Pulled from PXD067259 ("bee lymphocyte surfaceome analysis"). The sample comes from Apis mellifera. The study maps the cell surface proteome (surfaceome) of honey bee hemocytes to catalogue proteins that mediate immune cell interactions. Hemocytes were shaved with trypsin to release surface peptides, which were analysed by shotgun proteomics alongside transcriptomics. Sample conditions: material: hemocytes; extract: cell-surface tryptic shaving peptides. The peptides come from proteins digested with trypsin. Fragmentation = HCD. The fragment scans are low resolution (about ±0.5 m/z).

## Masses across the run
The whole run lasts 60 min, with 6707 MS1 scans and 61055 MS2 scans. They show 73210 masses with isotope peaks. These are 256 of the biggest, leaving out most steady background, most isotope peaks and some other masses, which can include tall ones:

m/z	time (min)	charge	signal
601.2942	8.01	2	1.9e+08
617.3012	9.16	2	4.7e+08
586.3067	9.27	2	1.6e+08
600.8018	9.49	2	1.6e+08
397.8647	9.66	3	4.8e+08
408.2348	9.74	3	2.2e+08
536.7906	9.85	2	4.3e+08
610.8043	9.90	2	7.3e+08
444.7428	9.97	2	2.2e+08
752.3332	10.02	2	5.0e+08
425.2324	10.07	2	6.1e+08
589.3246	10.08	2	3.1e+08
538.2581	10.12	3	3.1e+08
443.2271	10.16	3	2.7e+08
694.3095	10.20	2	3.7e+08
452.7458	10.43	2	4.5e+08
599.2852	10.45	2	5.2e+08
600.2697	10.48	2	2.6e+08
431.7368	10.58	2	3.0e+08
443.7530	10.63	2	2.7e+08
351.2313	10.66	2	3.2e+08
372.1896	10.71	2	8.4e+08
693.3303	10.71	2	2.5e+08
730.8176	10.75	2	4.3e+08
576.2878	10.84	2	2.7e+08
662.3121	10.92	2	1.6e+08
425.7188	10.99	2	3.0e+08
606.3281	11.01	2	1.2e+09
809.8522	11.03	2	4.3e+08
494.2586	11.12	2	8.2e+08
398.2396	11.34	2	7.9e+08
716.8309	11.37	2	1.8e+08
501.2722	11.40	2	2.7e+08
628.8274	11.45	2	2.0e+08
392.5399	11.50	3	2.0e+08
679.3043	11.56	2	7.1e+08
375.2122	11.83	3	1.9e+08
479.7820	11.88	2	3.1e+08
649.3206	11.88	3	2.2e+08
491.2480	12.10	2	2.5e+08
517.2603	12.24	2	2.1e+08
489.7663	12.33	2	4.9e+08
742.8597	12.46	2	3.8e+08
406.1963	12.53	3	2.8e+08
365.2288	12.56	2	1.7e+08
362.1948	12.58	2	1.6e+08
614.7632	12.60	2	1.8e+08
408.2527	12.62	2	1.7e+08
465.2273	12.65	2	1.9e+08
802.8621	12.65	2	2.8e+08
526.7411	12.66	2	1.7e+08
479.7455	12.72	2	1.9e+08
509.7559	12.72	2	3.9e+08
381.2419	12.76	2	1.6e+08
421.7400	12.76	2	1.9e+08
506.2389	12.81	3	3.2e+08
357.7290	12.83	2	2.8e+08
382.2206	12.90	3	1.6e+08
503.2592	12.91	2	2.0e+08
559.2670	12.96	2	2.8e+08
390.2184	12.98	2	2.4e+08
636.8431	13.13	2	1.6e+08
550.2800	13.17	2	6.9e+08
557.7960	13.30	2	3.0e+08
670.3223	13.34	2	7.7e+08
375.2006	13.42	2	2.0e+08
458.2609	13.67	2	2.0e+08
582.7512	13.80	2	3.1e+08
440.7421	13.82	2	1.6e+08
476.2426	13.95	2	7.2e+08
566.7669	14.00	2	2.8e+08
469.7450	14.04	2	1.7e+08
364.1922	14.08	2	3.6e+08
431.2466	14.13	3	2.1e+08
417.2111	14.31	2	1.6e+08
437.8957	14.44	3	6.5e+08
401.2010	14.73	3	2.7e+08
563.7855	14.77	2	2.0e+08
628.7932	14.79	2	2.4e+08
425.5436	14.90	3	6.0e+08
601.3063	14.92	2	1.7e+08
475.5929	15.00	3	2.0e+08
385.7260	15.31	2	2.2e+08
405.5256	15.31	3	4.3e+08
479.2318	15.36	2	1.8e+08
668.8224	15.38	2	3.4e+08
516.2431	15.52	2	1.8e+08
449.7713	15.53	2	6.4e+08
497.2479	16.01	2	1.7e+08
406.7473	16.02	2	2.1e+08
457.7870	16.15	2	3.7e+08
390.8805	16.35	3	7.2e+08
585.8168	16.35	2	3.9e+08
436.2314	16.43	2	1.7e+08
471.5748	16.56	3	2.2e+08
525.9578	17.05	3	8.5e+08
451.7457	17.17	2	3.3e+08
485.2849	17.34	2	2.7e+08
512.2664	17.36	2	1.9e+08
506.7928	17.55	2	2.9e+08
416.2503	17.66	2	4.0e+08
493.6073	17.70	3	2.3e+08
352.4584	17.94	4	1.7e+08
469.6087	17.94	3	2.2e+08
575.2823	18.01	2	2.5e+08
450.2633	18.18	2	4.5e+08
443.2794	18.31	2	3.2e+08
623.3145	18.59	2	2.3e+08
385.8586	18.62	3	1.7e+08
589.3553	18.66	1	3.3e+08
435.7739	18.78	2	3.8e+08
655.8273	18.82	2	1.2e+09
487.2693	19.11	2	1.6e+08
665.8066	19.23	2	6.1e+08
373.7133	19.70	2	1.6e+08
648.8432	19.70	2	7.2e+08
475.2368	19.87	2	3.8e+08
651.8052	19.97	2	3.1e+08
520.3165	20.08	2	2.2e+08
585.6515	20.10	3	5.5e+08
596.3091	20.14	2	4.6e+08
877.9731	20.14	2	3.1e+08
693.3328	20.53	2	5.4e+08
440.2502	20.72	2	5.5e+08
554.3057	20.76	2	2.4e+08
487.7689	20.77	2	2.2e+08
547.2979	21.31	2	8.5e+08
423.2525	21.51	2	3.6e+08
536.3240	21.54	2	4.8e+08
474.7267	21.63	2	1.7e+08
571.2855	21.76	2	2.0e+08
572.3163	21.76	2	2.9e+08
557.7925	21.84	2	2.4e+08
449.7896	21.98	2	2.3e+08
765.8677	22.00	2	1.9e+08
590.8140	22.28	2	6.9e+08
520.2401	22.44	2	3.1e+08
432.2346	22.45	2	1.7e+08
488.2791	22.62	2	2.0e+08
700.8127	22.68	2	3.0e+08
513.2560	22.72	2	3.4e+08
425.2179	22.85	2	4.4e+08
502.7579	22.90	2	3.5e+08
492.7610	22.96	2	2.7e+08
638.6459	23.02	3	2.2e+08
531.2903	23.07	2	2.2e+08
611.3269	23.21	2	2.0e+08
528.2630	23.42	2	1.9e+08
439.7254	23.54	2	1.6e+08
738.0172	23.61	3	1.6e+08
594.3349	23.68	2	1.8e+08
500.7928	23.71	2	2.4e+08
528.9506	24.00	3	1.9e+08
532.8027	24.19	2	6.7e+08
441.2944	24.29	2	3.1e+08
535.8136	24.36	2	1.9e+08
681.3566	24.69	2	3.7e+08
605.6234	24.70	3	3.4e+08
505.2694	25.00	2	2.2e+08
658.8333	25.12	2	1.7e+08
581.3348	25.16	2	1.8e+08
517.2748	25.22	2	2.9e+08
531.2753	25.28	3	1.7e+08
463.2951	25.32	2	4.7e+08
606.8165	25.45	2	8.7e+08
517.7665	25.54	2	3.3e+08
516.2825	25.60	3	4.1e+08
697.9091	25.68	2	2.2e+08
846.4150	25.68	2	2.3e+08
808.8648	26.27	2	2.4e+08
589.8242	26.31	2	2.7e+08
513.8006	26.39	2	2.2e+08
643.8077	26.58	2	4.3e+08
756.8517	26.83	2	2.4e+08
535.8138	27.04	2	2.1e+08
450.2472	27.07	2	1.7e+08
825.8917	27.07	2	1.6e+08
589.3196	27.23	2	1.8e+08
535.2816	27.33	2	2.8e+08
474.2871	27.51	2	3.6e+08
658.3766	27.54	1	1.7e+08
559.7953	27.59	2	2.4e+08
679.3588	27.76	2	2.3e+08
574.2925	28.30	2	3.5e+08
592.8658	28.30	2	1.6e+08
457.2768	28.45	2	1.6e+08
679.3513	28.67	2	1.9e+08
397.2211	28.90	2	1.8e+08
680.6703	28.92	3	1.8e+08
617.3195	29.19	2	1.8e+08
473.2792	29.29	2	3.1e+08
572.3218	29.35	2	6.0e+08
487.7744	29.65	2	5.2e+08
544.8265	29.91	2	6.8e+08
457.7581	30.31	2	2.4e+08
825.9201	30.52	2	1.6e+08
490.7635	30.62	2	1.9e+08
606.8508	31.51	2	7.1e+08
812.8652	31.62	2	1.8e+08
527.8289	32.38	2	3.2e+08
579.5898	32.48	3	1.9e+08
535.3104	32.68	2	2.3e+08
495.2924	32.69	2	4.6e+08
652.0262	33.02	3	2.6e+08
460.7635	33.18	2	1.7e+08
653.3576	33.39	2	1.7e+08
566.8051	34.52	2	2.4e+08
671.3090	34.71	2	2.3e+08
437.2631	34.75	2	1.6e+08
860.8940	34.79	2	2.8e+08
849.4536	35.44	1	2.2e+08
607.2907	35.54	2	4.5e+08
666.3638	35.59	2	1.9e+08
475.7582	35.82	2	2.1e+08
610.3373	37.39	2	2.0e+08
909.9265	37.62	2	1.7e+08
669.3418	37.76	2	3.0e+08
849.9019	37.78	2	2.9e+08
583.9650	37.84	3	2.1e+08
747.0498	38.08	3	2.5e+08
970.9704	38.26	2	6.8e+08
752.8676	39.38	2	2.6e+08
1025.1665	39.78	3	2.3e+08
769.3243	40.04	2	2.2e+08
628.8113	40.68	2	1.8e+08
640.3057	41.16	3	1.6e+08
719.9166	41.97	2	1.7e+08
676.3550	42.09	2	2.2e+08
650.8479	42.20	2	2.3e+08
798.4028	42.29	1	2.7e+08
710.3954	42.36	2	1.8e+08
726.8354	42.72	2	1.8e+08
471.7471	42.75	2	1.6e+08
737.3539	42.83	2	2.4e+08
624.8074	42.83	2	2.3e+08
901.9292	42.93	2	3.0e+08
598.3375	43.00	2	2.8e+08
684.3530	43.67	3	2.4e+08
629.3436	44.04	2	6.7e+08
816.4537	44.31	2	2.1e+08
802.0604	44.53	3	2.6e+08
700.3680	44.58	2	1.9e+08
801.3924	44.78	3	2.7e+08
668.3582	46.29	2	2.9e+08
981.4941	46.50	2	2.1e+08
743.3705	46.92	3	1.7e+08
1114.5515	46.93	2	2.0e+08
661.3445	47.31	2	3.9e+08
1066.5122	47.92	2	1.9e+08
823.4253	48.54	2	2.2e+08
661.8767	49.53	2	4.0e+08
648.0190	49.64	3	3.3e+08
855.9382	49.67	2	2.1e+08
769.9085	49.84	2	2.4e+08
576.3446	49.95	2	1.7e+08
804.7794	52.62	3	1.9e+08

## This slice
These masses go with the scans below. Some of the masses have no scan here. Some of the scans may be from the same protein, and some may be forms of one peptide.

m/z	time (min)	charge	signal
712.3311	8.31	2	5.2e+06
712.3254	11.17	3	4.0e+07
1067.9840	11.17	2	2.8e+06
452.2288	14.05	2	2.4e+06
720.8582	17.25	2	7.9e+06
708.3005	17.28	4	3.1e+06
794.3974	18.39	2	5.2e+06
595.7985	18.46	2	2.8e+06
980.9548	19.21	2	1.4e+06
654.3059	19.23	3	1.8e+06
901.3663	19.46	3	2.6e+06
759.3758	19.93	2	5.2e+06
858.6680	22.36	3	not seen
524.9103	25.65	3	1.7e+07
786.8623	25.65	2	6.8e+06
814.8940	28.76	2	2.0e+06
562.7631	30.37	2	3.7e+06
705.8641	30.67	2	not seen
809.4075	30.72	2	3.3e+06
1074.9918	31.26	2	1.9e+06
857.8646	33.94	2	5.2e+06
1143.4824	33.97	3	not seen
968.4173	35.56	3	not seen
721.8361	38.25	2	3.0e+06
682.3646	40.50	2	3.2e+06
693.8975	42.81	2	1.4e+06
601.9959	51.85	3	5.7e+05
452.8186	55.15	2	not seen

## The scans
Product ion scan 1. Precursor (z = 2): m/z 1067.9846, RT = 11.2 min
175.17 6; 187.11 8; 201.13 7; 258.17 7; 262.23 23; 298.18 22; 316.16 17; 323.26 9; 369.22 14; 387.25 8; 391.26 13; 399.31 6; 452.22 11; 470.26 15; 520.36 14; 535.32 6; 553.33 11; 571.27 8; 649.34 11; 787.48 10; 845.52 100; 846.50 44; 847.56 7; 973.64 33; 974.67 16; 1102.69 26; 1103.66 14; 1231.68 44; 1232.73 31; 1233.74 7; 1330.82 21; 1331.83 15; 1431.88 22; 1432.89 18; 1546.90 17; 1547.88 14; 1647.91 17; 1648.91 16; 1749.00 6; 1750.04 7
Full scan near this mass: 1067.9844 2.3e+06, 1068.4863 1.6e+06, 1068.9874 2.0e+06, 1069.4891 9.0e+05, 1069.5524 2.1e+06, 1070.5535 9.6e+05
Peptide: EGEATTDTVEEKPVEEESR [99%]
Source protein: Plasminogen activator inhibitor 1 RNA-binding protein isoform X1 (409410, A0A7M7R632)
Peaks accounted for:
175.17	y1
262.23	y2
391.26	y3
520.36	y4
649.34	y5
845.52	y7
973.64	y8
1102.69	y9
1231.68	y10
1330.82	y11
1431.88	y12
1546.90	y13
1647.91	y14
1749.00	y15
187.11	b2
316.16	b3
387.25	b4
298.18	b3-H2O
369.22	b4-H2O
470.26	b5-H2O
571.27	b6-H2O
787.48	b8-H2O
846.50	y7 13C
974.67	y8 13C
1103.66	y9 13C
1232.73	y10 13C
1331.83	y11 13C
1432.89	y12 13C
1547.88	y13 13C
1648.91	y14 13C
1750.04	y15 13C

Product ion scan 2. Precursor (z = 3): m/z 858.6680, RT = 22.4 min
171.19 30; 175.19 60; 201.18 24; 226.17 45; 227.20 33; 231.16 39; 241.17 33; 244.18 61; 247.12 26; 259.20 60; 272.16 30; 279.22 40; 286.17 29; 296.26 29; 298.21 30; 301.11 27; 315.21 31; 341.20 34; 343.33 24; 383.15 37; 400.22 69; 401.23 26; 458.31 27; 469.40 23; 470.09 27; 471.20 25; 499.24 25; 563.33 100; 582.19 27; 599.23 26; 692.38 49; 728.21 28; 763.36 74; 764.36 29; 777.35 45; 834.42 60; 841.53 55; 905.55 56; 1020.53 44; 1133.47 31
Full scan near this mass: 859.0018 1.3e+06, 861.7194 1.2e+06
Peptide: EGADDEEEEEEEYDAAAEYPQR [90%]
Source protein: Plasminogen activator inhibitor 1 RNA-binding protein isoform X1 (409410, A0A7M7R632)
Peaks accounted for:
175.19	y1
400.22	y3
563.33	y4
692.38	y5
763.36	y6
834.42	y7
905.55	y8
1020.53	y9
1133.47	b10
286.17	y2-NH3
599.23	b6-H2O
728.21	b7-H2O
401.23	y3 13C
764.36	y6 13C

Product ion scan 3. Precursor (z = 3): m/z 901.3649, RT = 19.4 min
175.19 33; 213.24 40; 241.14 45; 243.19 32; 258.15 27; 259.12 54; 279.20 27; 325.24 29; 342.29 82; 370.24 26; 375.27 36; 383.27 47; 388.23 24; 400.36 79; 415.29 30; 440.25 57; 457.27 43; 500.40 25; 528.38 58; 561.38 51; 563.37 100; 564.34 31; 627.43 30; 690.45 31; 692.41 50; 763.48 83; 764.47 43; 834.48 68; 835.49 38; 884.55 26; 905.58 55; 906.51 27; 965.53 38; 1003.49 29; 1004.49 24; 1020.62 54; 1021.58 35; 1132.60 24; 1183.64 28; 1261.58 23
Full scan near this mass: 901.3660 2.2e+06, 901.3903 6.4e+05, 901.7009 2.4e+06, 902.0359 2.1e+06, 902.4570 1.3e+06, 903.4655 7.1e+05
Compared with scan 2, the neutral mass is about 128.09 Da heavier. Recurring here: scan 2's y1, y3, y4, y5, y6, y7, y8 and y9. Shifted by that mass: scan 2's b10 to 1261.58 (b11 here).
Peptide: KEGADDEEEEEEEYDAAAEYPQR [99%]
Source protein: Plasminogen activator inhibitor 1 RNA-binding protein isoform X1 (409410, A0A7M7R632)
Peaks accounted for:
175.19	y1
400.36	y3
563.37	y4
692.41	y5
763.48	y6
834.48	y7
905.58	y8
1020.62	y9
1183.64	y10
258.15	b2
1003.49	b9
1132.60	b10
1261.58	b11
564.34	y4 13C
764.47	y6 13C
835.49	y7 13C
906.51	y8 13C
1021.58	y9 13C

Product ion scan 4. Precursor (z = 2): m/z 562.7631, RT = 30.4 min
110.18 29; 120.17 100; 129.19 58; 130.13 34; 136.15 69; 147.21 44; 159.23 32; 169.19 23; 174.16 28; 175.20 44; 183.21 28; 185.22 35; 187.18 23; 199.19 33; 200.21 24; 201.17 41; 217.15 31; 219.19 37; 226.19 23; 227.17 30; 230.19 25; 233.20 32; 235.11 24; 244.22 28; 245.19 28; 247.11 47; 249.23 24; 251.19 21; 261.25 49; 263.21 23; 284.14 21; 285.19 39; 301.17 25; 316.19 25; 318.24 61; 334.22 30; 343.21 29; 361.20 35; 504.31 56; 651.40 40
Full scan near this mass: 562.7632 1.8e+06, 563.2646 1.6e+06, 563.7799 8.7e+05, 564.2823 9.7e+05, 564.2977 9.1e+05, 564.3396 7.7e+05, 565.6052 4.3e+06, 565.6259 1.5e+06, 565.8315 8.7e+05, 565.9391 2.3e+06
Peptide: MDNLFWGNK [99%]
Source protein: Androgen-induced gene 1 protein isoform X3 (LOC412929, A0A7M7GQZ0)
Peaks accounted for:
147.21	y1
261.25	y2
318.24	y3
504.31	y4
651.40	y5
247.11	b2
361.20	b3
129.19	y1-H2O
244.22	y2-NH3
301.17	y3-NH3
343.21	b3-H2O
219.19	a2
120.17	imm. F
159.23	imm. W

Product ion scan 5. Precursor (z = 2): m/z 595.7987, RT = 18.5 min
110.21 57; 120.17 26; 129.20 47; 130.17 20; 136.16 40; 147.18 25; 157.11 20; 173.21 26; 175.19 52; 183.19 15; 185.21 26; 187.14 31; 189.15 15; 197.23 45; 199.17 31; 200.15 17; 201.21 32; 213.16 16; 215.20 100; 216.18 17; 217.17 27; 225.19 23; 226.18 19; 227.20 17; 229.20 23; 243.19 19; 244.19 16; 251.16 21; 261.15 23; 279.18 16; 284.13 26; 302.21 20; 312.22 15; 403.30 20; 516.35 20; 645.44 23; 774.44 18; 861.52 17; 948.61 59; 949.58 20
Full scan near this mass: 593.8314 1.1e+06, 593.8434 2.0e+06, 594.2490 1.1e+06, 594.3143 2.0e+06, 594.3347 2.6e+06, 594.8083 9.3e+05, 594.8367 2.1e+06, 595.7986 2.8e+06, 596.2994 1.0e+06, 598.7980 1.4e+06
Peptide: EISSEEIIDR [99%]
Source protein: beta-N-acetylhexosaminidase (413672, A0A7M7TFN3)
Peaks accounted for:
175.19	y1
403.30	y3
516.35	y4
645.44	y5
774.44	y6
861.52	y7
948.61	y8
243.19	b2
157.11	y1-H2O
225.19	b2-H2O
312.22	b3-H2O
215.20	a2
302.21	a3
949.58	y8 13C

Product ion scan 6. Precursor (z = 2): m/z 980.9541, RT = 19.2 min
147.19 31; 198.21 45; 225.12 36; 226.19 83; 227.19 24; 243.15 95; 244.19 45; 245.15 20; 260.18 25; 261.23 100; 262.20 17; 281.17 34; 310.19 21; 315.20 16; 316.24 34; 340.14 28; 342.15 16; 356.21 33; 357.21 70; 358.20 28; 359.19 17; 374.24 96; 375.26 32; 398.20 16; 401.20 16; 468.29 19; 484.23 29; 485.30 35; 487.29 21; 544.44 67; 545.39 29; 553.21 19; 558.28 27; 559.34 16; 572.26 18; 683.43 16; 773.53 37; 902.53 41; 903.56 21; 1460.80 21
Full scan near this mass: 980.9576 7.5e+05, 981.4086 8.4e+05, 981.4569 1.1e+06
Peptide: QNMQSEQNVENDGLLNK [99%]
Source protein: DnaJ homolog l(2)tid, mitochondrial (LOC411359, A0A7M7H7L3)
Peaks accounted for:
147.19	y1
261.23	y2
487.29	y4
544.44	y5
773.53	y7
902.53	y8
558.28	y10++
243.15	b2
225.12	b2-H2O
226.19	b2-NH3
357.21	b3-NH3
484.23	b4-H2O
485.30	b4-NH3
572.26	b5-NH3
356.21	b3-H2O or y3-H2O
374.24	b3 or y3
545.39	y5 13C
903.56	y8 13C

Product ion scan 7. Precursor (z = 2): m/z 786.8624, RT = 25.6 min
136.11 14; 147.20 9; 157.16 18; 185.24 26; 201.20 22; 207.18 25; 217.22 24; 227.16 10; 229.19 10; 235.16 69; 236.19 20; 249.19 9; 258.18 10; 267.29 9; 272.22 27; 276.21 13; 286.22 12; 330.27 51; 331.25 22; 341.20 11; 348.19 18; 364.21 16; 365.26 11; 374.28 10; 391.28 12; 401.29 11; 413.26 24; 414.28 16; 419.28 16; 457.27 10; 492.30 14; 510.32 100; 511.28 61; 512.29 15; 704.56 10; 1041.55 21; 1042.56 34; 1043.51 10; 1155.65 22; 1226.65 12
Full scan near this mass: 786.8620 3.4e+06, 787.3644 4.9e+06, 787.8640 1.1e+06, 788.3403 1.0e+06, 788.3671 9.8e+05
Peptide: FSLALGDDEDPHEK [99%]
Source protein: Plasminogen activator inhibitor 1 RNA-binding protein isoform X1 (409410, A0A7M7R632)
Peaks accounted for:
147.20	y1
276.21	y2
413.26	y3
510.32	y4
1041.55	y9
235.16	b2
348.19	b3
419.28	b4
258.18	y2-H2O
492.30	y4-H2O
217.22	b2-H2O
330.27	b3-H2O
401.29	b4-H2O
207.18	a2
391.28	a4
704.56	y13-H2O++ or b7

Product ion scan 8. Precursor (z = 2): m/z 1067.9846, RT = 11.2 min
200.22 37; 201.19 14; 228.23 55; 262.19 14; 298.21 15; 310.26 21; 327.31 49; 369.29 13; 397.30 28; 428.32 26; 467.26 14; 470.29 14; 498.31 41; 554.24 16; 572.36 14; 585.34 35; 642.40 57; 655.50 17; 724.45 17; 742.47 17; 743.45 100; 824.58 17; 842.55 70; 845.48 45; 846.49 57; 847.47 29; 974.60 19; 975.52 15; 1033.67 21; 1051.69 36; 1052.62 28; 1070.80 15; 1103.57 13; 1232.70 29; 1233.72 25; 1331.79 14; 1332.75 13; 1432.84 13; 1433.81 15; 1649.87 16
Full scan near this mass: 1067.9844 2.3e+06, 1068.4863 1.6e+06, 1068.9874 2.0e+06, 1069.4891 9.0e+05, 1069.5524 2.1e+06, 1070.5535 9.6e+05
Peptide: EGEATTDTVEEKPVEEESR [90%]
Source protein: Plasminogen activator inhibitor 1 RNA-binding protein isoform X1 (409410, A0A7M7R632)
Peaks accounted for:
262.19	y2
845.48	y7
824.58	y14++
1033.67	b10
298.21	b3-H2O
369.29	b4-H2O
470.29	b5-H2O

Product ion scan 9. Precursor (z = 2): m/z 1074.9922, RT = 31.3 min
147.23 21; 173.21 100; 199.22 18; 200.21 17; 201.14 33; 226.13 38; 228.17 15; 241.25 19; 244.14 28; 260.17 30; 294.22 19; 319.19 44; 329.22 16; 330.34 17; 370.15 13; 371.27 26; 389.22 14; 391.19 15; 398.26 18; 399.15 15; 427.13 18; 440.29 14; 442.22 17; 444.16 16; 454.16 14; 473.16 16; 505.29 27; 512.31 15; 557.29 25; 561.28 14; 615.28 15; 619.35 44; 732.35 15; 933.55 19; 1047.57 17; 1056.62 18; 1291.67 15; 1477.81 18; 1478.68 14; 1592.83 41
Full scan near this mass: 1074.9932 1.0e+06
Peptide: SIENLDGEDENSNITEELK [99%]
Source protein: Dentin matrix acidic phosphoprotein 1 (726589, A0A7M7GWG0)
Peaks accounted for:
147.23	y1
260.17	y2
389.22	y3
619.35	y5
732.35	y6
933.55	y8
1047.57	y9
1291.67	y11
1477.81	y13
1592.83	y14
201.14	b2
330.34	b3
444.16	b4
557.29	b5
371.27	y3-H2O
427.13	b4-NH3
173.21	a2
1478.68	y13 13C

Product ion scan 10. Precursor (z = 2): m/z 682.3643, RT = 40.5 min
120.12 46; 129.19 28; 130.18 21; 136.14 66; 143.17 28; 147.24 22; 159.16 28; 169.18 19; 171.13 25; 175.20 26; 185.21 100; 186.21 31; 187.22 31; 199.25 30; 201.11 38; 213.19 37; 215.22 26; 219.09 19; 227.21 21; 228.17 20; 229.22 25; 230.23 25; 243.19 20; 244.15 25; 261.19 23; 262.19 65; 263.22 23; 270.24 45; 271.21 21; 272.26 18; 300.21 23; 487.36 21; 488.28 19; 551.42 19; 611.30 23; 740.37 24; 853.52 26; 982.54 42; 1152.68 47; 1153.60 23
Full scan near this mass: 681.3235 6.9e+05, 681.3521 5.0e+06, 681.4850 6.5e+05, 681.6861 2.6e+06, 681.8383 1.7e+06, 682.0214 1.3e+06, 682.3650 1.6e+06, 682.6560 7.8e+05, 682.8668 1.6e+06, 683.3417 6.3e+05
Peptide: VLGIEIQFSDSR [90%]
Source protein: Plasminogen activator inhibitor 1 RNA-binding protein isoform X1 (409410, A0A7M7R632)
Peaks accounted for:
175.20	y1
262.19	y2
611.30	y5
213.19	b2
270.24	b3
244.15	y2-H2O
185.21	a2
120.12	imm. F

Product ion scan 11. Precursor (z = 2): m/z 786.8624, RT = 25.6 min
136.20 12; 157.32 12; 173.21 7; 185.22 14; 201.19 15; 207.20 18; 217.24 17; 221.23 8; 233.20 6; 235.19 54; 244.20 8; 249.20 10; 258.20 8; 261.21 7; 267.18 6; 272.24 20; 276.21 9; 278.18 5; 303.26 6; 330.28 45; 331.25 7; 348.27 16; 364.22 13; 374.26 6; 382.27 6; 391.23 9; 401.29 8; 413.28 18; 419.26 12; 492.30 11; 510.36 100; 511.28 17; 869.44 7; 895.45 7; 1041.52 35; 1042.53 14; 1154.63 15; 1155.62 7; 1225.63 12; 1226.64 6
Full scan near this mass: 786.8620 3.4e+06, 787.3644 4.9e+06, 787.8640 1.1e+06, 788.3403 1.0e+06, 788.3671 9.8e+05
The same precursor as scan 7 and at about the same time. The peaks in common include that scan's b2, b3, b4, y2, y3, y4 and y9.
Peptide: FSLALGDDEDPHEK [99%]
Source protein: Plasminogen activator inhibitor 1 RNA-binding protein isoform X1 (409410, A0A7M7R632)
Peaks accounted for:
276.21	y2
413.28	y3
510.36	y4
869.44	y7
1041.52	y9
1154.63	y10
1225.63	y11
235.19	b2
348.27	b3
419.26	b4
258.20	y2-H2O
492.30	y4-H2O
217.24	b2-H2O
330.28	b3-H2O
401.29	b4-H2O
207.20	a2
391.23	a4
511.28	y4 13C
1042.53	y9 13C
1155.62	y10 13C
1226.64	y11 13C

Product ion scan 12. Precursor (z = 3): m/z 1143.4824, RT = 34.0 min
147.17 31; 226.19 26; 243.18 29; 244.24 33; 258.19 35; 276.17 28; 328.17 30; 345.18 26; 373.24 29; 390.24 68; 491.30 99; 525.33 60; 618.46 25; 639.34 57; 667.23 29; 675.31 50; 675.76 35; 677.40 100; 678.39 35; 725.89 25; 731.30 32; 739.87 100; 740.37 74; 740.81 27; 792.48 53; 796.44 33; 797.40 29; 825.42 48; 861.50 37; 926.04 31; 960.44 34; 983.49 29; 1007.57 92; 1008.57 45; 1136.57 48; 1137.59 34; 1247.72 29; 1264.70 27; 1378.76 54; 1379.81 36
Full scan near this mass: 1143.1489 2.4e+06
Peptide: DGAGSHNWGTHNDEIEESLNQESQDWTNEK with an M+1 precursor [90%]; else DGAGSHNWGTHN(+0.98)DEIEESLNQESQDWTNEK [10%]
Source protein: Plasminogen activator inhibitor 1 RNA-binding protein isoform X1 (409410, A0A7M7R632)
Fragments explained for the first candidate:
147.17	y1
276.17	y2
390.24	y3
491.30	y4
677.40	y5
792.48	y6
1007.57	y8
1136.57	y9
1264.70	y10
1378.76	y11
244.24	b3
525.33	b6
639.34	b7
825.42	b8
983.49	b10
675.31	b13++
739.87	b14++
796.44	b15++
373.24	y3-NH3
1247.72	y10-NH3
226.19	b3-H2O
678.39	y5 13C
1008.57	y8 13C
1137.59	y9 13C
1379.81	y11 13C

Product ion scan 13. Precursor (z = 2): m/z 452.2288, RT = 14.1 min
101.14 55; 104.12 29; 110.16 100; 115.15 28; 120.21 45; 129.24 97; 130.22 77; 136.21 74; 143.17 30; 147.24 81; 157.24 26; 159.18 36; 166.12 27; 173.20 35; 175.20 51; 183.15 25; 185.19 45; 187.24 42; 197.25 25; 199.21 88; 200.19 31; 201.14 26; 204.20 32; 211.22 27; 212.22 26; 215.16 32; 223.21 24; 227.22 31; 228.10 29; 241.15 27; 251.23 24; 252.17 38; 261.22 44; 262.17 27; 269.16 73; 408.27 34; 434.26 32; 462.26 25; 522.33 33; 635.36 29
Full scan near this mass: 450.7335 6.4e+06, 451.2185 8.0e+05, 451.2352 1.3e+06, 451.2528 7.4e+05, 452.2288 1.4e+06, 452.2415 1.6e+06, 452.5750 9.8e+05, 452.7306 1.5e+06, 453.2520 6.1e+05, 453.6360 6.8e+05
Peptide: MHINFGGK [99%]
Source protein: Androgen-induced gene 1 protein isoform X3 (LOC412929, A0A7M7GQZ0)
Peaks accounted for:
147.24	y1
204.20	y2
261.22	y3
408.27	y4
522.33	y5
635.36	y6
269.16	b2
251.23	b2-H2O
241.15	a2
110.16	imm. H
120.21	imm. F

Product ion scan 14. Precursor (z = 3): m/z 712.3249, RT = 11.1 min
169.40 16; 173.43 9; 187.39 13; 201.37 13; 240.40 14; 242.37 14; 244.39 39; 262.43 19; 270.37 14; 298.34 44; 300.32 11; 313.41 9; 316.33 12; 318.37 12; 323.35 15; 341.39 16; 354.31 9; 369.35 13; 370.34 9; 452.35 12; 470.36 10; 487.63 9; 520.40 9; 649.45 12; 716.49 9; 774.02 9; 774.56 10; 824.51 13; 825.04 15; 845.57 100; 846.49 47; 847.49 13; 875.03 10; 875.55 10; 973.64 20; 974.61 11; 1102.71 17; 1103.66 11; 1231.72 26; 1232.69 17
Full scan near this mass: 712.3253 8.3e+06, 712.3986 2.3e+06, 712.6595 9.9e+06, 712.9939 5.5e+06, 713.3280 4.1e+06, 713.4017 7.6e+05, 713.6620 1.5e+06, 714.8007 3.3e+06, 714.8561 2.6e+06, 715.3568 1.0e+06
Same neutral mass as scan 1, at another charge and at about the same time. Recurring here: that scan's b3, y2, y4, y5, y7, y8, y9 and y10.
Peptide: EGEATTDTVEEKPVEEESR [99%]
Source protein: Plasminogen activator inhibitor 1 RNA-binding protein isoform X1 (409410, A0A7M7R632)
Peaks accounted for:
262.43	y2
520.40	y4
649.45	y5
845.57	y7
973.64	y8
487.63	y8++
1102.71	y9
1231.72	y10
716.49	y12++
774.02	y13++
824.51	y14++
875.03	y15++
316.33	b3
298.34	b3-H2O
369.35	b4-H2O
470.36	b5-H2O
846.49	y7 13C
974.61	y8 13C
1103.66	y9 13C
1232.69	y10 13C

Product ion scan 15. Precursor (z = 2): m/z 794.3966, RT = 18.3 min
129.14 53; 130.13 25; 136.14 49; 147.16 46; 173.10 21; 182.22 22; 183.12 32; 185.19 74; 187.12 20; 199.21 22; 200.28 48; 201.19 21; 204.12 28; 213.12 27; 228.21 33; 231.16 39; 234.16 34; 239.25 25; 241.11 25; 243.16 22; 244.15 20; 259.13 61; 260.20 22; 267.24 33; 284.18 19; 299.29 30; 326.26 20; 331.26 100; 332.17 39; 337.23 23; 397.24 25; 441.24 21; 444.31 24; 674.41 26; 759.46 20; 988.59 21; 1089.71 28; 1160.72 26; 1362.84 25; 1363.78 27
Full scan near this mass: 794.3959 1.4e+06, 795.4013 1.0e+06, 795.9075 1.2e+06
Peptide: EEISENQTLNVPSK [90%]
Source protein: Dentin matrix acidic phosphoprotein 1 (726589, A0A7M7GWG0)
Peaks accounted for:
147.16	y1
234.16	y2
331.26	y3
259.13	b2
129.14	y1-H2O
241.11	b2-H2O
441.24	b4-H2O
231.16	a2
674.41	a6

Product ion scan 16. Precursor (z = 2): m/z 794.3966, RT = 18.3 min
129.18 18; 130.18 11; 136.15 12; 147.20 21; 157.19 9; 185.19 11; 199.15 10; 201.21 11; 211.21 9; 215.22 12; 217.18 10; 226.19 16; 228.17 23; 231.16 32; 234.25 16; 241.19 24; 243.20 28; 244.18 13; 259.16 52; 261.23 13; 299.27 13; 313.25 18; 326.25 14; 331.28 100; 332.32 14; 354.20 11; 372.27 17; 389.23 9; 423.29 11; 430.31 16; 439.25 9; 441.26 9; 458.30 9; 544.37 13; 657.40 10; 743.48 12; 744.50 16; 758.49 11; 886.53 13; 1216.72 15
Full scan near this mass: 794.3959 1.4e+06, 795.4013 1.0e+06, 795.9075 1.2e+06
The same precursor as scan 15 and at about the same time. The peaks in common include that scan's b2, y1, y2 and y3.
Peptide: EEISENQTLNVPSK [99%]
Source protein: Dentin matrix acidic phosphoprotein 1 (726589, A0A7M7GWG0)
Peaks accounted for:
147.20	y1
234.25	y2
331.28	y3
430.31	y4
544.37	y5
657.40	y6
758.49	y7
886.53	y8
1216.72	y11
259.16	b2
372.27	b3
129.18	y1-H2O
217.18	y2-NH3
313.25	y3-H2O
241.19	b2-H2O
354.20	b3-H2O
441.26	b4-H2O
231.16	a2

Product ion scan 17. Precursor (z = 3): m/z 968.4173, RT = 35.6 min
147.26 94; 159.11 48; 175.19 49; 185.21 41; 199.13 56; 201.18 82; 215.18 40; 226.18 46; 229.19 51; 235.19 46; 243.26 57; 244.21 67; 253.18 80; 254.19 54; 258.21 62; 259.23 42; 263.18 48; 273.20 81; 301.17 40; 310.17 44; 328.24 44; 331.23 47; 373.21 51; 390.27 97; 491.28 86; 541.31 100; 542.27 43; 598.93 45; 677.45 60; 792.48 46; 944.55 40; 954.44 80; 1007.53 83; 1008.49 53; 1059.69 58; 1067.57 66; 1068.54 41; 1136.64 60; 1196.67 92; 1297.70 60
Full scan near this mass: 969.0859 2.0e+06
Peptide: NWGTHNDEIEESLNQESQDWTNEK [90%]
Source protein: Plasminogen activator inhibitor 1 RNA-binding protein isoform X1 (409410, A0A7M7R632)
Peaks accounted for:
147.26	y1
390.27	y3
491.28	y4
677.45	y5
792.48	y6
1007.53	y8
1136.64	y9
301.17	b2
954.44	b8
1067.57	b9
1196.67	b10
598.93	b10++
273.20	a2
159.11	imm. W
1008.49	y8 13C
1068.54	b9 13C

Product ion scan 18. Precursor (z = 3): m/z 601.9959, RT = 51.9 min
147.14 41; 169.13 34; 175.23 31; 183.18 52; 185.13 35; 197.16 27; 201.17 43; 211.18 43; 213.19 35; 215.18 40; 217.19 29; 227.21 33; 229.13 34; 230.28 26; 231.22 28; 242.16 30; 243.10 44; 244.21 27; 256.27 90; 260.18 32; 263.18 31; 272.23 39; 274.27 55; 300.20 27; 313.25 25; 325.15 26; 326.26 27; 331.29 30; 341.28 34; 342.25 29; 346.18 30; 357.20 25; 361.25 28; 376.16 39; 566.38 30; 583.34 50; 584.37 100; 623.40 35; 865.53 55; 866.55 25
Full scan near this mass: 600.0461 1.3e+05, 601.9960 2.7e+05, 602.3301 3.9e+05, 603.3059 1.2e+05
Peptide: ASTPIENLIEIFDTIK [90%]
Source protein: Uncharacterized protein LOC408608 (408608, A0A7M7R8W1)
Peaks accounted for:
147.14	y1
361.25	y3
623.40	y5
865.53	y7
357.20	b4
300.20	b6++
242.16	b3-H2O or y2-H2O
260.18	b3 or y2
866.55	y7 13C

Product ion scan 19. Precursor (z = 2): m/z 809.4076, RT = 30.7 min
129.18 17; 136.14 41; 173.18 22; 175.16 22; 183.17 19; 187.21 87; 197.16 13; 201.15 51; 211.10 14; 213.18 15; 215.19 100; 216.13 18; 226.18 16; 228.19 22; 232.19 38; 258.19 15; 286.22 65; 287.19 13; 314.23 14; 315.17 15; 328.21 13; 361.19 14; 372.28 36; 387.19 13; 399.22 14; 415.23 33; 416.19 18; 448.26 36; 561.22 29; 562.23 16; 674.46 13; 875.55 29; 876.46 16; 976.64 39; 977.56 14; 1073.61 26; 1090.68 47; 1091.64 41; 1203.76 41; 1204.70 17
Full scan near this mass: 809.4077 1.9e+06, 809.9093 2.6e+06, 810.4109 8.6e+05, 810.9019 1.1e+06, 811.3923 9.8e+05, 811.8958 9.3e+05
Peptide: DVAELNTSNIISEGR [99%]
Source protein: Dentin matrix acidic phosphoprotein 1 (726589, A0A7M7GWG0)
Peaks accounted for:
175.16	y1
232.19	y2
361.19	y3
448.26	y4
561.22	y5
674.46	y6
875.55	y8
976.64	y9
1090.68	y10
1203.76	y11
215.19	b2
286.22	b3
415.23	b4
1073.61	y10-NH3
197.16	b2-H2O
187.21	a2
258.19	a3
387.19	a4
876.46	y8 13C
977.56	y9 13C
1091.64	y10 13C
1204.70	y11 13C

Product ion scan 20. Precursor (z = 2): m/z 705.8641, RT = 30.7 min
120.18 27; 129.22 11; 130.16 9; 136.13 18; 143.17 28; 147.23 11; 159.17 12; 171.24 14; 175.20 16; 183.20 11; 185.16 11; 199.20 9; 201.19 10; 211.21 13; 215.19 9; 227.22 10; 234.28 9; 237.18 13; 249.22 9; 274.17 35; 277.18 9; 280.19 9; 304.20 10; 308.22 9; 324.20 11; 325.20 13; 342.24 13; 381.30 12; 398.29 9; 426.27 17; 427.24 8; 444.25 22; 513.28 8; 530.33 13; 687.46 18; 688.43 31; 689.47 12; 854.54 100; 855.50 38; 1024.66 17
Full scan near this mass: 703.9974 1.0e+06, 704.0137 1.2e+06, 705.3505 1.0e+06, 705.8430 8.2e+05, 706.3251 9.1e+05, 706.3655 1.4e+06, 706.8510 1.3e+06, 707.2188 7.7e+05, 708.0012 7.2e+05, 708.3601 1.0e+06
Peptide: TGDLGIPLNPEER [99%]
Source protein: Branchpoint-bridging protein (411122, A0A7M7R782)
Peaks accounted for:
175.20	y1
304.20	y2
530.33	y4
854.54	y7
1024.66	y9
159.17	b2
274.17	b3
444.25	b5
513.28	y4-NH3
426.27	b5-H2O
855.50	y7 13C

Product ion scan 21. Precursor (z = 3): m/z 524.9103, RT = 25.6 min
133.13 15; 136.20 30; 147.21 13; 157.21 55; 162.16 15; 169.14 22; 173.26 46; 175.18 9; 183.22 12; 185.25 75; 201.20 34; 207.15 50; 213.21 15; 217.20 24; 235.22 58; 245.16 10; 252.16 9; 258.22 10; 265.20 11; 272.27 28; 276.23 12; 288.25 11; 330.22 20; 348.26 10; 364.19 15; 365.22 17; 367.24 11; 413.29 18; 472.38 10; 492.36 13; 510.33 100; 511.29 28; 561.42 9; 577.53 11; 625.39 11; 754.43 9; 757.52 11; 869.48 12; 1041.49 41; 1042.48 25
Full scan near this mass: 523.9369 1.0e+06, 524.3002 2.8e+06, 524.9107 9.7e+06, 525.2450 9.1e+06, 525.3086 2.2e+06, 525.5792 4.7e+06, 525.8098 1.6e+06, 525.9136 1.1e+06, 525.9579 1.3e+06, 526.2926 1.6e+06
Same neutral mass as scan 7, at another charge and at about the same time. The peaks in common include scan 7's b2, b3, y1, y2, y3, y4 and y9.
Peptide: FSLALGDDEDPHEK [99%]
Source protein: Plasminogen activator inhibitor 1 RNA-binding protein isoform X1 (409410, A0A7M7R632)
Peaks accounted for:
147.21	y1
276.23	y2
413.29	y3
510.33	y4
625.39	y5
754.43	y6
869.48	y7
1041.49	y9
235.22	b2
348.26	b3
258.22	y2-H2O
492.36	y4-H2O
217.20	b2-H2O
330.22	b3-H2O
207.15	a2
561.42	a6
511.29	y4 13C
1042.48	y9 13C

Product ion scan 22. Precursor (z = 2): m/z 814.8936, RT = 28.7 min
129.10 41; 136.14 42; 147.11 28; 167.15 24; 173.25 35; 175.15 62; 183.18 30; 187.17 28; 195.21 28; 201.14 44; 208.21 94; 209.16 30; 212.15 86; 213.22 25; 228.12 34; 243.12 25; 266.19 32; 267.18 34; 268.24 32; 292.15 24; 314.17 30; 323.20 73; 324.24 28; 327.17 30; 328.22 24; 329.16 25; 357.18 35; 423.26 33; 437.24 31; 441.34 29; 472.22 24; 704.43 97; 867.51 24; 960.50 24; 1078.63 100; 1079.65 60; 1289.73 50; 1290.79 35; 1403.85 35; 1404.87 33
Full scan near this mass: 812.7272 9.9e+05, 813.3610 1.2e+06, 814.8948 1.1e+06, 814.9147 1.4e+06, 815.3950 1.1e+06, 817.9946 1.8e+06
Peptide: QPNPNPNYPGLFDR [99%]
Source protein: Branchpoint-bridging protein (411122, A0A7M7R782)
Peaks accounted for:
175.15	y1
704.43	y6
867.51	y7
1078.63	y9
1289.73	y11
1403.85	y12
208.21	b2-H2O
323.20	b3-NH3
437.24	y3 or b4
136.14	imm. Y
1290.79	y11 13C
1404.87	y12 13C

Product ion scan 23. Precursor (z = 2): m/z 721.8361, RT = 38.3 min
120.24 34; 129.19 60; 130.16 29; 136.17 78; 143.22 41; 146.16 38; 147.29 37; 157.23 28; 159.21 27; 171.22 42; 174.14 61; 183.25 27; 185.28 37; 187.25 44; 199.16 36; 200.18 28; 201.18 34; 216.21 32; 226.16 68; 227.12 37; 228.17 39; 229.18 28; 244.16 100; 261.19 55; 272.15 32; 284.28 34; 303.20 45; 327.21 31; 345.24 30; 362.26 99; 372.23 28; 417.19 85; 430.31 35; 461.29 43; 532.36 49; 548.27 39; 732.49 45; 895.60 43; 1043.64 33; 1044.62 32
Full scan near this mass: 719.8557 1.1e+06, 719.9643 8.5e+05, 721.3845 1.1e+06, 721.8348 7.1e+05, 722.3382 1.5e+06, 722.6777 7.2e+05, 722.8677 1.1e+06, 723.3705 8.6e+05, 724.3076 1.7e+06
Peptide: (+42.01)-MENMYSIAVTNK [99%]
Source protein: Plasminogen activator inhibitor 1 RNA-binding protein isoform X1 (409410, A0A7M7R632)
Peaks accounted for:
261.19	y2
362.26	y3
461.29	y4
532.36	y5
732.49	y7
895.60	y8
174.14	b1
303.20	b2
417.19	b3
548.27	b4
129.19	y1-H2O
146.16	a1
136.17	imm. Y

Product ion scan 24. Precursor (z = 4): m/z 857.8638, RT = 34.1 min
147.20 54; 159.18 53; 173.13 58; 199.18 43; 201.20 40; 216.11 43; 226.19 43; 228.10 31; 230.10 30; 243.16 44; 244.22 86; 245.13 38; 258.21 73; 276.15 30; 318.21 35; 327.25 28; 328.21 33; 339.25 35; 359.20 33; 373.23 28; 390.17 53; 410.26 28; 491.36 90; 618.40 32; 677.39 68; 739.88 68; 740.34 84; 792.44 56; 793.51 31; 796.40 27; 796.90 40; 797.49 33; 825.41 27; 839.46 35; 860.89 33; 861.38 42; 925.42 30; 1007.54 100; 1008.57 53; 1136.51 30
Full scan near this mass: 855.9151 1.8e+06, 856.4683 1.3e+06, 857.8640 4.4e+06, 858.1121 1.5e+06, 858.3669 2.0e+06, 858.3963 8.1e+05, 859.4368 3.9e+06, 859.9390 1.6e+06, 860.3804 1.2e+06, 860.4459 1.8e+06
Peptide: DGAGSHNWGTHNDEIEESLNQESQDWTNEK with an M+1 precursor [98%]
Source protein: Plasminogen activator inhibitor 1 RNA-binding protein isoform X1 (409410, A0A7M7R632)
Peaks accounted for:
147.20	y1
276.15	y2
390.17	y3
491.36	y4
677.39	y5
339.25	y5++
792.44	y6
1007.54	y8
1136.51	y9
173.13	b2
244.22	b3
825.41	b8
739.88	b14++
796.40	b15++
860.89	b16++
925.42	b17++
373.23	y3-NH3
226.19	b3-H2O
216.11	a3
159.18	imm. W
793.51	y6 13C
1008.57	y8 13C

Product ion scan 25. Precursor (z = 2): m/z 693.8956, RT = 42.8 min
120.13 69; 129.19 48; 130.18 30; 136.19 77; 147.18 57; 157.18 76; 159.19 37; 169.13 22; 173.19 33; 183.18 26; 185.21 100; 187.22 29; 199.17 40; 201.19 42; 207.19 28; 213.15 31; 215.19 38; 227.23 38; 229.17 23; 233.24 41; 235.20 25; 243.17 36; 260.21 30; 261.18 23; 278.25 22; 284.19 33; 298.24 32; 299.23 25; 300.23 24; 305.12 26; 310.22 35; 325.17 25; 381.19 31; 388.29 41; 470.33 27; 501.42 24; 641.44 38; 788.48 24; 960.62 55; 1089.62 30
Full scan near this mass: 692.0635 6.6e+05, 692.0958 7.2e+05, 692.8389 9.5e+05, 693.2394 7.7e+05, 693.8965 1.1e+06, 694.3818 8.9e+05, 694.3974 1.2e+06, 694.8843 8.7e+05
Peptide: ALLEGSSDLIGALK [99%]
Source protein: Uncharacterized protein LOC408608 (408608, A0A7M7R8W1)
Peaks accounted for:
147.18	y1
260.21	y2
388.29	y4
501.42	y5
960.62	y10
1089.62	y11
185.21	b2
298.24	b3
129.19	y1-H2O
157.18	a2

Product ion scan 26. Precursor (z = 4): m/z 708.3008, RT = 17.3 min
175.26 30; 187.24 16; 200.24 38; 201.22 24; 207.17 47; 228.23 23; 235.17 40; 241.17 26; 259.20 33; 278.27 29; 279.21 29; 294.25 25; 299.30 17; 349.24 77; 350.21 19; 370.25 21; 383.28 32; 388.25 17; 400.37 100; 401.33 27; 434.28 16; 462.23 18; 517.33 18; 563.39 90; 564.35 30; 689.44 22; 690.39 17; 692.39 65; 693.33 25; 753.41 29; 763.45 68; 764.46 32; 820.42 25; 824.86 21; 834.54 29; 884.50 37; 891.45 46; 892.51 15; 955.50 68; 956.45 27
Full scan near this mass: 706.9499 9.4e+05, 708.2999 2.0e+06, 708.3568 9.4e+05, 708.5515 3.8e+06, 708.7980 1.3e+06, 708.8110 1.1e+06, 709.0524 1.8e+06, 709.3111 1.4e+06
Compared with scan 3, this peptide measures about 128.10 Da heavier. Recurring here: scan 3's y1, y3, y4, y5, y6 and y7.
Peptide: KKEGADDEEEEEEEYDAAAEYPQR [90%]
Source protein: Plasminogen activator inhibitor 1 RNA-binding protein isoform X1 (409410, A0A7M7R632)
Peaks accounted for:
175.26	y1
400.37	y3
563.39	y4
692.39	y5
763.45	y6
834.54	y7
383.28	y3-NH3
401.33	y3 13C
564.35	y4 13C
693.33	y5 13C
764.46	y6 13C

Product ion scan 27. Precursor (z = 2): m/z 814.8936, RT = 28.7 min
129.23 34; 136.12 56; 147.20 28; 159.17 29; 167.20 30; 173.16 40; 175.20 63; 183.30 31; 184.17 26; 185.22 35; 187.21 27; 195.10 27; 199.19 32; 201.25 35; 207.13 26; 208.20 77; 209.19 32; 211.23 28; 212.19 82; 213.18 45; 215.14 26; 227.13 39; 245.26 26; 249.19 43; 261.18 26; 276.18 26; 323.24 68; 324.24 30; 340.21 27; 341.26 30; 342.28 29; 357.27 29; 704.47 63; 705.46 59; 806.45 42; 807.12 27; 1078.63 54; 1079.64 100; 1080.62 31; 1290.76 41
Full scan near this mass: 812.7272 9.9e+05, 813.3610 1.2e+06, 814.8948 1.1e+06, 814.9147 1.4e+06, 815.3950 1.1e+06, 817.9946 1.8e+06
Same precursor as scan 22 and at about the same time. Recurring here: that scan's y1, y6 and y9.
Peptide: QPNPNPNYPGLFDR [90%]
Source protein: Branchpoint-bridging protein (411122, A0A7M7R782)
Peaks accounted for:
175.20	y1
704.47	y6
1078.63	y9
340.21	b3
1079.64	b10
208.20	b2-H2O
323.24	b3-NH3
136.12	imm. Y
1080.62	b10 13C

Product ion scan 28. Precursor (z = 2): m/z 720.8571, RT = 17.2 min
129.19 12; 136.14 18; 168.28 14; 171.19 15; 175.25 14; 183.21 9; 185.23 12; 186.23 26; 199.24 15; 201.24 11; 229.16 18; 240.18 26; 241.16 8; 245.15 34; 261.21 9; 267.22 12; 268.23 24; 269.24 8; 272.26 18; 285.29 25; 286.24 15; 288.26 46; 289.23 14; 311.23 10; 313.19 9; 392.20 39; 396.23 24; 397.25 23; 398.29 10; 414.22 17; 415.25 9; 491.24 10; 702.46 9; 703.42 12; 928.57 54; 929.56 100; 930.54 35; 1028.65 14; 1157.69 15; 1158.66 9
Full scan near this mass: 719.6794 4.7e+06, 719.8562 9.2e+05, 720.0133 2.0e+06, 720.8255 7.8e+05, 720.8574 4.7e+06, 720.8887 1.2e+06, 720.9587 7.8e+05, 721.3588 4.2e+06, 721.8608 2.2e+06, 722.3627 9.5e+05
Peptide: QGVEVPEGQNDLR [99%]
Source protein: Branchpoint-bridging protein (411122, A0A7M7R782)
Peaks accounted for:
175.25	y1
288.26	y2
702.46	y6
928.57	y8
186.23	b2
285.29	b3
414.22	b4
168.28	b2-H2O
267.22	b3-H2O
268.23	b3-NH3
396.23	b4-H2O

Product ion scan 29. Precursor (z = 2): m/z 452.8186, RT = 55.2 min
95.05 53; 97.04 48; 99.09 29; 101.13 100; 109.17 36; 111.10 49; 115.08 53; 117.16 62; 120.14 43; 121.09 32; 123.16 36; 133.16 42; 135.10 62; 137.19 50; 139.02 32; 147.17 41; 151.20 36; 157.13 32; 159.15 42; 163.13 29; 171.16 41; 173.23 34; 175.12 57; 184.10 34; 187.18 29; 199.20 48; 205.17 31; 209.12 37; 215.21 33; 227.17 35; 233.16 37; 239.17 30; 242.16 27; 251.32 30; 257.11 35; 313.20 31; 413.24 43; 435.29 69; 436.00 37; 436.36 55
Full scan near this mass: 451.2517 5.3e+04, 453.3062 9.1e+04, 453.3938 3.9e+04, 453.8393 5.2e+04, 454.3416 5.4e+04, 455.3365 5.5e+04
Peptide: unassigned

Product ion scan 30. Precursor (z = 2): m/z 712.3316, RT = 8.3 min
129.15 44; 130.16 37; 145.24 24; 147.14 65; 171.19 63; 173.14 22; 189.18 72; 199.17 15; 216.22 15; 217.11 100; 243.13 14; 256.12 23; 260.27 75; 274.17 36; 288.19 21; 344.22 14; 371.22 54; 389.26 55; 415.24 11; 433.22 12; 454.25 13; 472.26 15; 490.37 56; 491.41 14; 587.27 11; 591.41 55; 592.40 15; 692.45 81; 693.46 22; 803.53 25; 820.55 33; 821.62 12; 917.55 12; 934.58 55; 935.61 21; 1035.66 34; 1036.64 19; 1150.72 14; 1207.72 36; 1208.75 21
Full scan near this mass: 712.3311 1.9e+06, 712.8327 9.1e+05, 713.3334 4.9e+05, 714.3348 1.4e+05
Peptide: TDGDTNQTTTEIK [99%]
Source protein: Plasminogen activator inhibitor 1 RNA-binding protein isoform X1 (409410, A0A7M7R632)
Peaks accounted for:
147.14	y1
260.27	y2
490.37	y4
591.41	y5
692.45	y6
820.55	y7
934.58	y8
1035.66	y9
1150.72	y10
1207.72	y11
217.11	b2
274.17	b3
129.15	y1-H2O
803.53	y7-NH3
917.55	y8-NH3
199.17	b2-H2O
256.12	b3-H2O
371.22	b4-H2O
472.26	b5-H2O
587.27	b6-NH3
189.18	a2
389.26	b4 or y3
491.41	y4 13C
592.40	y5 13C
693.46	y6 13C
821.62	y7 13C
935.61	y8 13C
1036.64	y9 13C
1208.75	y11 13C

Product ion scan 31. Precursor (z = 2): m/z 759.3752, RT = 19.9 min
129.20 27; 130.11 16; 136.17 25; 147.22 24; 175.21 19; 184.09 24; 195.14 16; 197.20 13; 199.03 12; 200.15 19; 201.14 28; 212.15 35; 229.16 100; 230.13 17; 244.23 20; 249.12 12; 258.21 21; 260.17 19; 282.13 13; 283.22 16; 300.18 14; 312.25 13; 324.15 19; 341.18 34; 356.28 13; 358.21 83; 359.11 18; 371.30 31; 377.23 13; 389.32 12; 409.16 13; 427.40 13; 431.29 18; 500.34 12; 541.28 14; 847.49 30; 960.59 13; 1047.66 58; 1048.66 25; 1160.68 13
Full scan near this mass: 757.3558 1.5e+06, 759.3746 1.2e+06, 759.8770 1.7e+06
Peptide: NNEISINNETEIK [99%]
Source protein: Dentin matrix acidic phosphoprotein 1 (726589, A0A7M7GWG0)
Peaks accounted for:
147.22	y1
260.17	y2
389.32	y3
847.49	y7
960.59	y8
1047.66	y9
1160.68	y10
229.16	b2
358.21	b3
129.20	y1-H2O
371.30	y3-H2O
212.15	b2-NH3
341.18	b3-NH3
541.28	b5-NH3
201.14	a2
359.11	b3 13C
1048.66	y9 13C

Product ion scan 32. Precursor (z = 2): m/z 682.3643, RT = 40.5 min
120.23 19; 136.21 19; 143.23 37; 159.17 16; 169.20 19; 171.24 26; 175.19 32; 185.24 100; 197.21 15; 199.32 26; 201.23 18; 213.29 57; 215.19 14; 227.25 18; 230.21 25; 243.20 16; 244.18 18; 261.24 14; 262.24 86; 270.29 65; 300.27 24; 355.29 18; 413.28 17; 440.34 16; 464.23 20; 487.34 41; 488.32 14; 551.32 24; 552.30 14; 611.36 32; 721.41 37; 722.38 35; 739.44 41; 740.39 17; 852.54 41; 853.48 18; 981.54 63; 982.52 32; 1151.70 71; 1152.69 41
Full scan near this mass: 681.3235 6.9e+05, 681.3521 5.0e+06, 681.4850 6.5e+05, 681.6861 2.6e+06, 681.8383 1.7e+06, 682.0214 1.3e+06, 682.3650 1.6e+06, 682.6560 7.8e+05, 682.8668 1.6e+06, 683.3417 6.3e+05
Same precursor as scan 10 and at about the same time. The peaks in common include scan 10's b2, b3, y1, y2 and y5.
Peptide: VLGIEIQFSDSR [99%]
Source protein: Plasminogen activator inhibitor 1 RNA-binding protein isoform X1 (409410, A0A7M7R632)
Peaks accounted for:
175.19	y1
262.24	y2
464.23	y4
611.36	y5
739.44	y6
852.54	y7
981.54	y8
1151.70	y10
213.29	b2
270.29	b3
244.18	y2-H2O
185.24	a2
355.29	a4
120.23	imm. F
740.39	y6 13C
853.48	y7 13C
982.52	y8 13C
1152.69	y10 13C

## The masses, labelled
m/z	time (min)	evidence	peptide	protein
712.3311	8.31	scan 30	TDGDTNQTTTEIK	Plasminogen activator inhibitor 1 RNA-binding protein isoform X1 (A0A7M7R632)
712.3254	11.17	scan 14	EGEATTDTVEEKPVEEESR	Plasminogen activator inhibitor 1 RNA-binding protein isoform X1 (A0A7M7R632)
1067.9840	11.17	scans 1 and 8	EGEATTDTVEEKPVEEESR	Plasminogen activator inhibitor 1 RNA-binding protein isoform X1 (A0A7M7R632)
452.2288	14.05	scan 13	MHINFGGK	Androgen-induced gene 1 protein isoform X3 (A0A7M7GQZ0)
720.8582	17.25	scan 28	QGVEVPEGQNDLR	Branchpoint-bridging protein (A0A7M7R782)
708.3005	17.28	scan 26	KKEGADDEEEEEEEYDAAAEYPQR	Plasminogen activator inhibitor 1 RNA-binding protein isoform X1 (A0A7M7R632)
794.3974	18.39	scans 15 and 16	EEISENQTLNVPSK	Dentin matrix acidic phosphoprotein 1 (A0A7M7GWG0)
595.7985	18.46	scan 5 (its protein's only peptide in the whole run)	EISSEEIIDR	beta-N-acetylhexosaminidase (A0A7M7TFN3) (rests on one peptide)
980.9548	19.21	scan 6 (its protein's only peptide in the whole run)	QNMQSEQNVENDGLLNK	DnaJ homolog l(2)tid, mitochondrial (A0A7M7H7L3) (rests on one peptide)
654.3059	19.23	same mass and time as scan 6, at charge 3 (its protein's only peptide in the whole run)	QNMQSEQNVENDGLLNK	DnaJ homolog l(2)tid, mitochondrial (A0A7M7H7L3) (rests on one peptide)
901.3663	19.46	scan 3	KEGADDEEEEEEEYDAAAEYPQR	Plasminogen activator inhibitor 1 RNA-binding protein isoform X1 (A0A7M7R632)
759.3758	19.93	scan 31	NNEISINNETEIK	Dentin matrix acidic phosphoprotein 1 (A0A7M7GWG0)
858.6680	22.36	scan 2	EGADDEEEEEEEYDAAAEYPQR	Plasminogen activator inhibitor 1 RNA-binding protein isoform X1 (A0A7M7R632)
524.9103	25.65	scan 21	FSLALGDDEDPHEK	Plasminogen activator inhibitor 1 RNA-binding protein isoform X1 (A0A7M7R632)
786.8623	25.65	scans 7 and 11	FSLALGDDEDPHEK	Plasminogen activator inhibitor 1 RNA-binding protein isoform X1 (A0A7M7R632)
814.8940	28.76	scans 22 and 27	QPNPNPNYPGLFDR	Branchpoint-bridging protein (A0A7M7R782)
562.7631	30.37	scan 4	MDNLFWGNK	Androgen-induced gene 1 protein isoform X3 (A0A7M7GQZ0)
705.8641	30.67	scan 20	TGDLGIPLNPEER	Branchpoint-bridging protein (A0A7M7R782)
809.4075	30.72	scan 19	DVAELNTSNIISEGR	Dentin matrix acidic phosphoprotein 1 (A0A7M7GWG0)
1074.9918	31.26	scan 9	SIENLDGEDENSNITEELK	Dentin matrix acidic phosphoprotein 1 (A0A7M7GWG0)
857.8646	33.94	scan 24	DGAGSHNWGTHNDEIEESLNQESQDWTNEK with an M+1 precursor	Plasminogen activator inhibitor 1 RNA-binding protein isoform X1 (A0A7M7R632)
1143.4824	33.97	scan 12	DGAGSHNWGTHNDEIEESLNQESQDWTNEK with an M+1 precursor	Plasminogen activator inhibitor 1 RNA-binding protein isoform X1 (A0A7M7R632)
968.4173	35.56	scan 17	NWGTHNDEIEESLNQESQDWTNEK	Plasminogen activator inhibitor 1 RNA-binding protein isoform X1 (A0A7M7R632)
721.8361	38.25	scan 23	(+42.01)-MENMYSIAVTNK	Plasminogen activator inhibitor 1 RNA-binding protein isoform X1 (A0A7M7R632)
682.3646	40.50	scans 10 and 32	VLGIEIQFSDSR	Plasminogen activator inhibitor 1 RNA-binding protein isoform X1 (A0A7M7R632)
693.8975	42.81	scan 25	ALLEGSSDLIGALK	Uncharacterized protein LOC408608 (A0A7M7R8W1)
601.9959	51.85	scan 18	ASTPIENLIEIFDTIK	Uncharacterized protein LOC408608 (A0A7M7R8W1)
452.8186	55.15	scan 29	unknown	-

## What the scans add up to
- Scans 1, 2, 3, 7, 8, 10, 11, 12, 14, 17, 21, 23, 24, 26, 30 and 32: 10 peptides of Plasminogen activator inhibitor 1 RNA-binding protein isoform X1 (409410, A0A7M7R632). These scans cover residues 1-26, 208-269, 311-334 and 341-352 of its 415 residues.
- Scans 4 and 13: 2 peptides of Androgen-induced gene 1 protein isoform X3 (LOC412929, A0A7M7GQZ0). These scans cover residues 37-44 and 217-225 of its 237 residues.
- Scans 9, 15, 16, 19 and 31: 4 peptides of Dentin matrix acidic phosphoprotein 1 (726589, A0A7M7GWG0). These scans cover residues 37-50, 116-128, 319-337 and 444-458 of its 501 residues.
- Scans 18 and 25: 2 peptides of Uncharacterized protein LOC408608 (408608, A0A7M7R8W1). These scans cover residues 105-118 and 127-142 of its 181 residues.
- Scans 20, 22, 27 and 28: 3 peptides of Branchpoint-bridging protein (411122, A0A7M7R782). These scans cover residues 131-143, 292-304 and 418-431 of its 615 residues.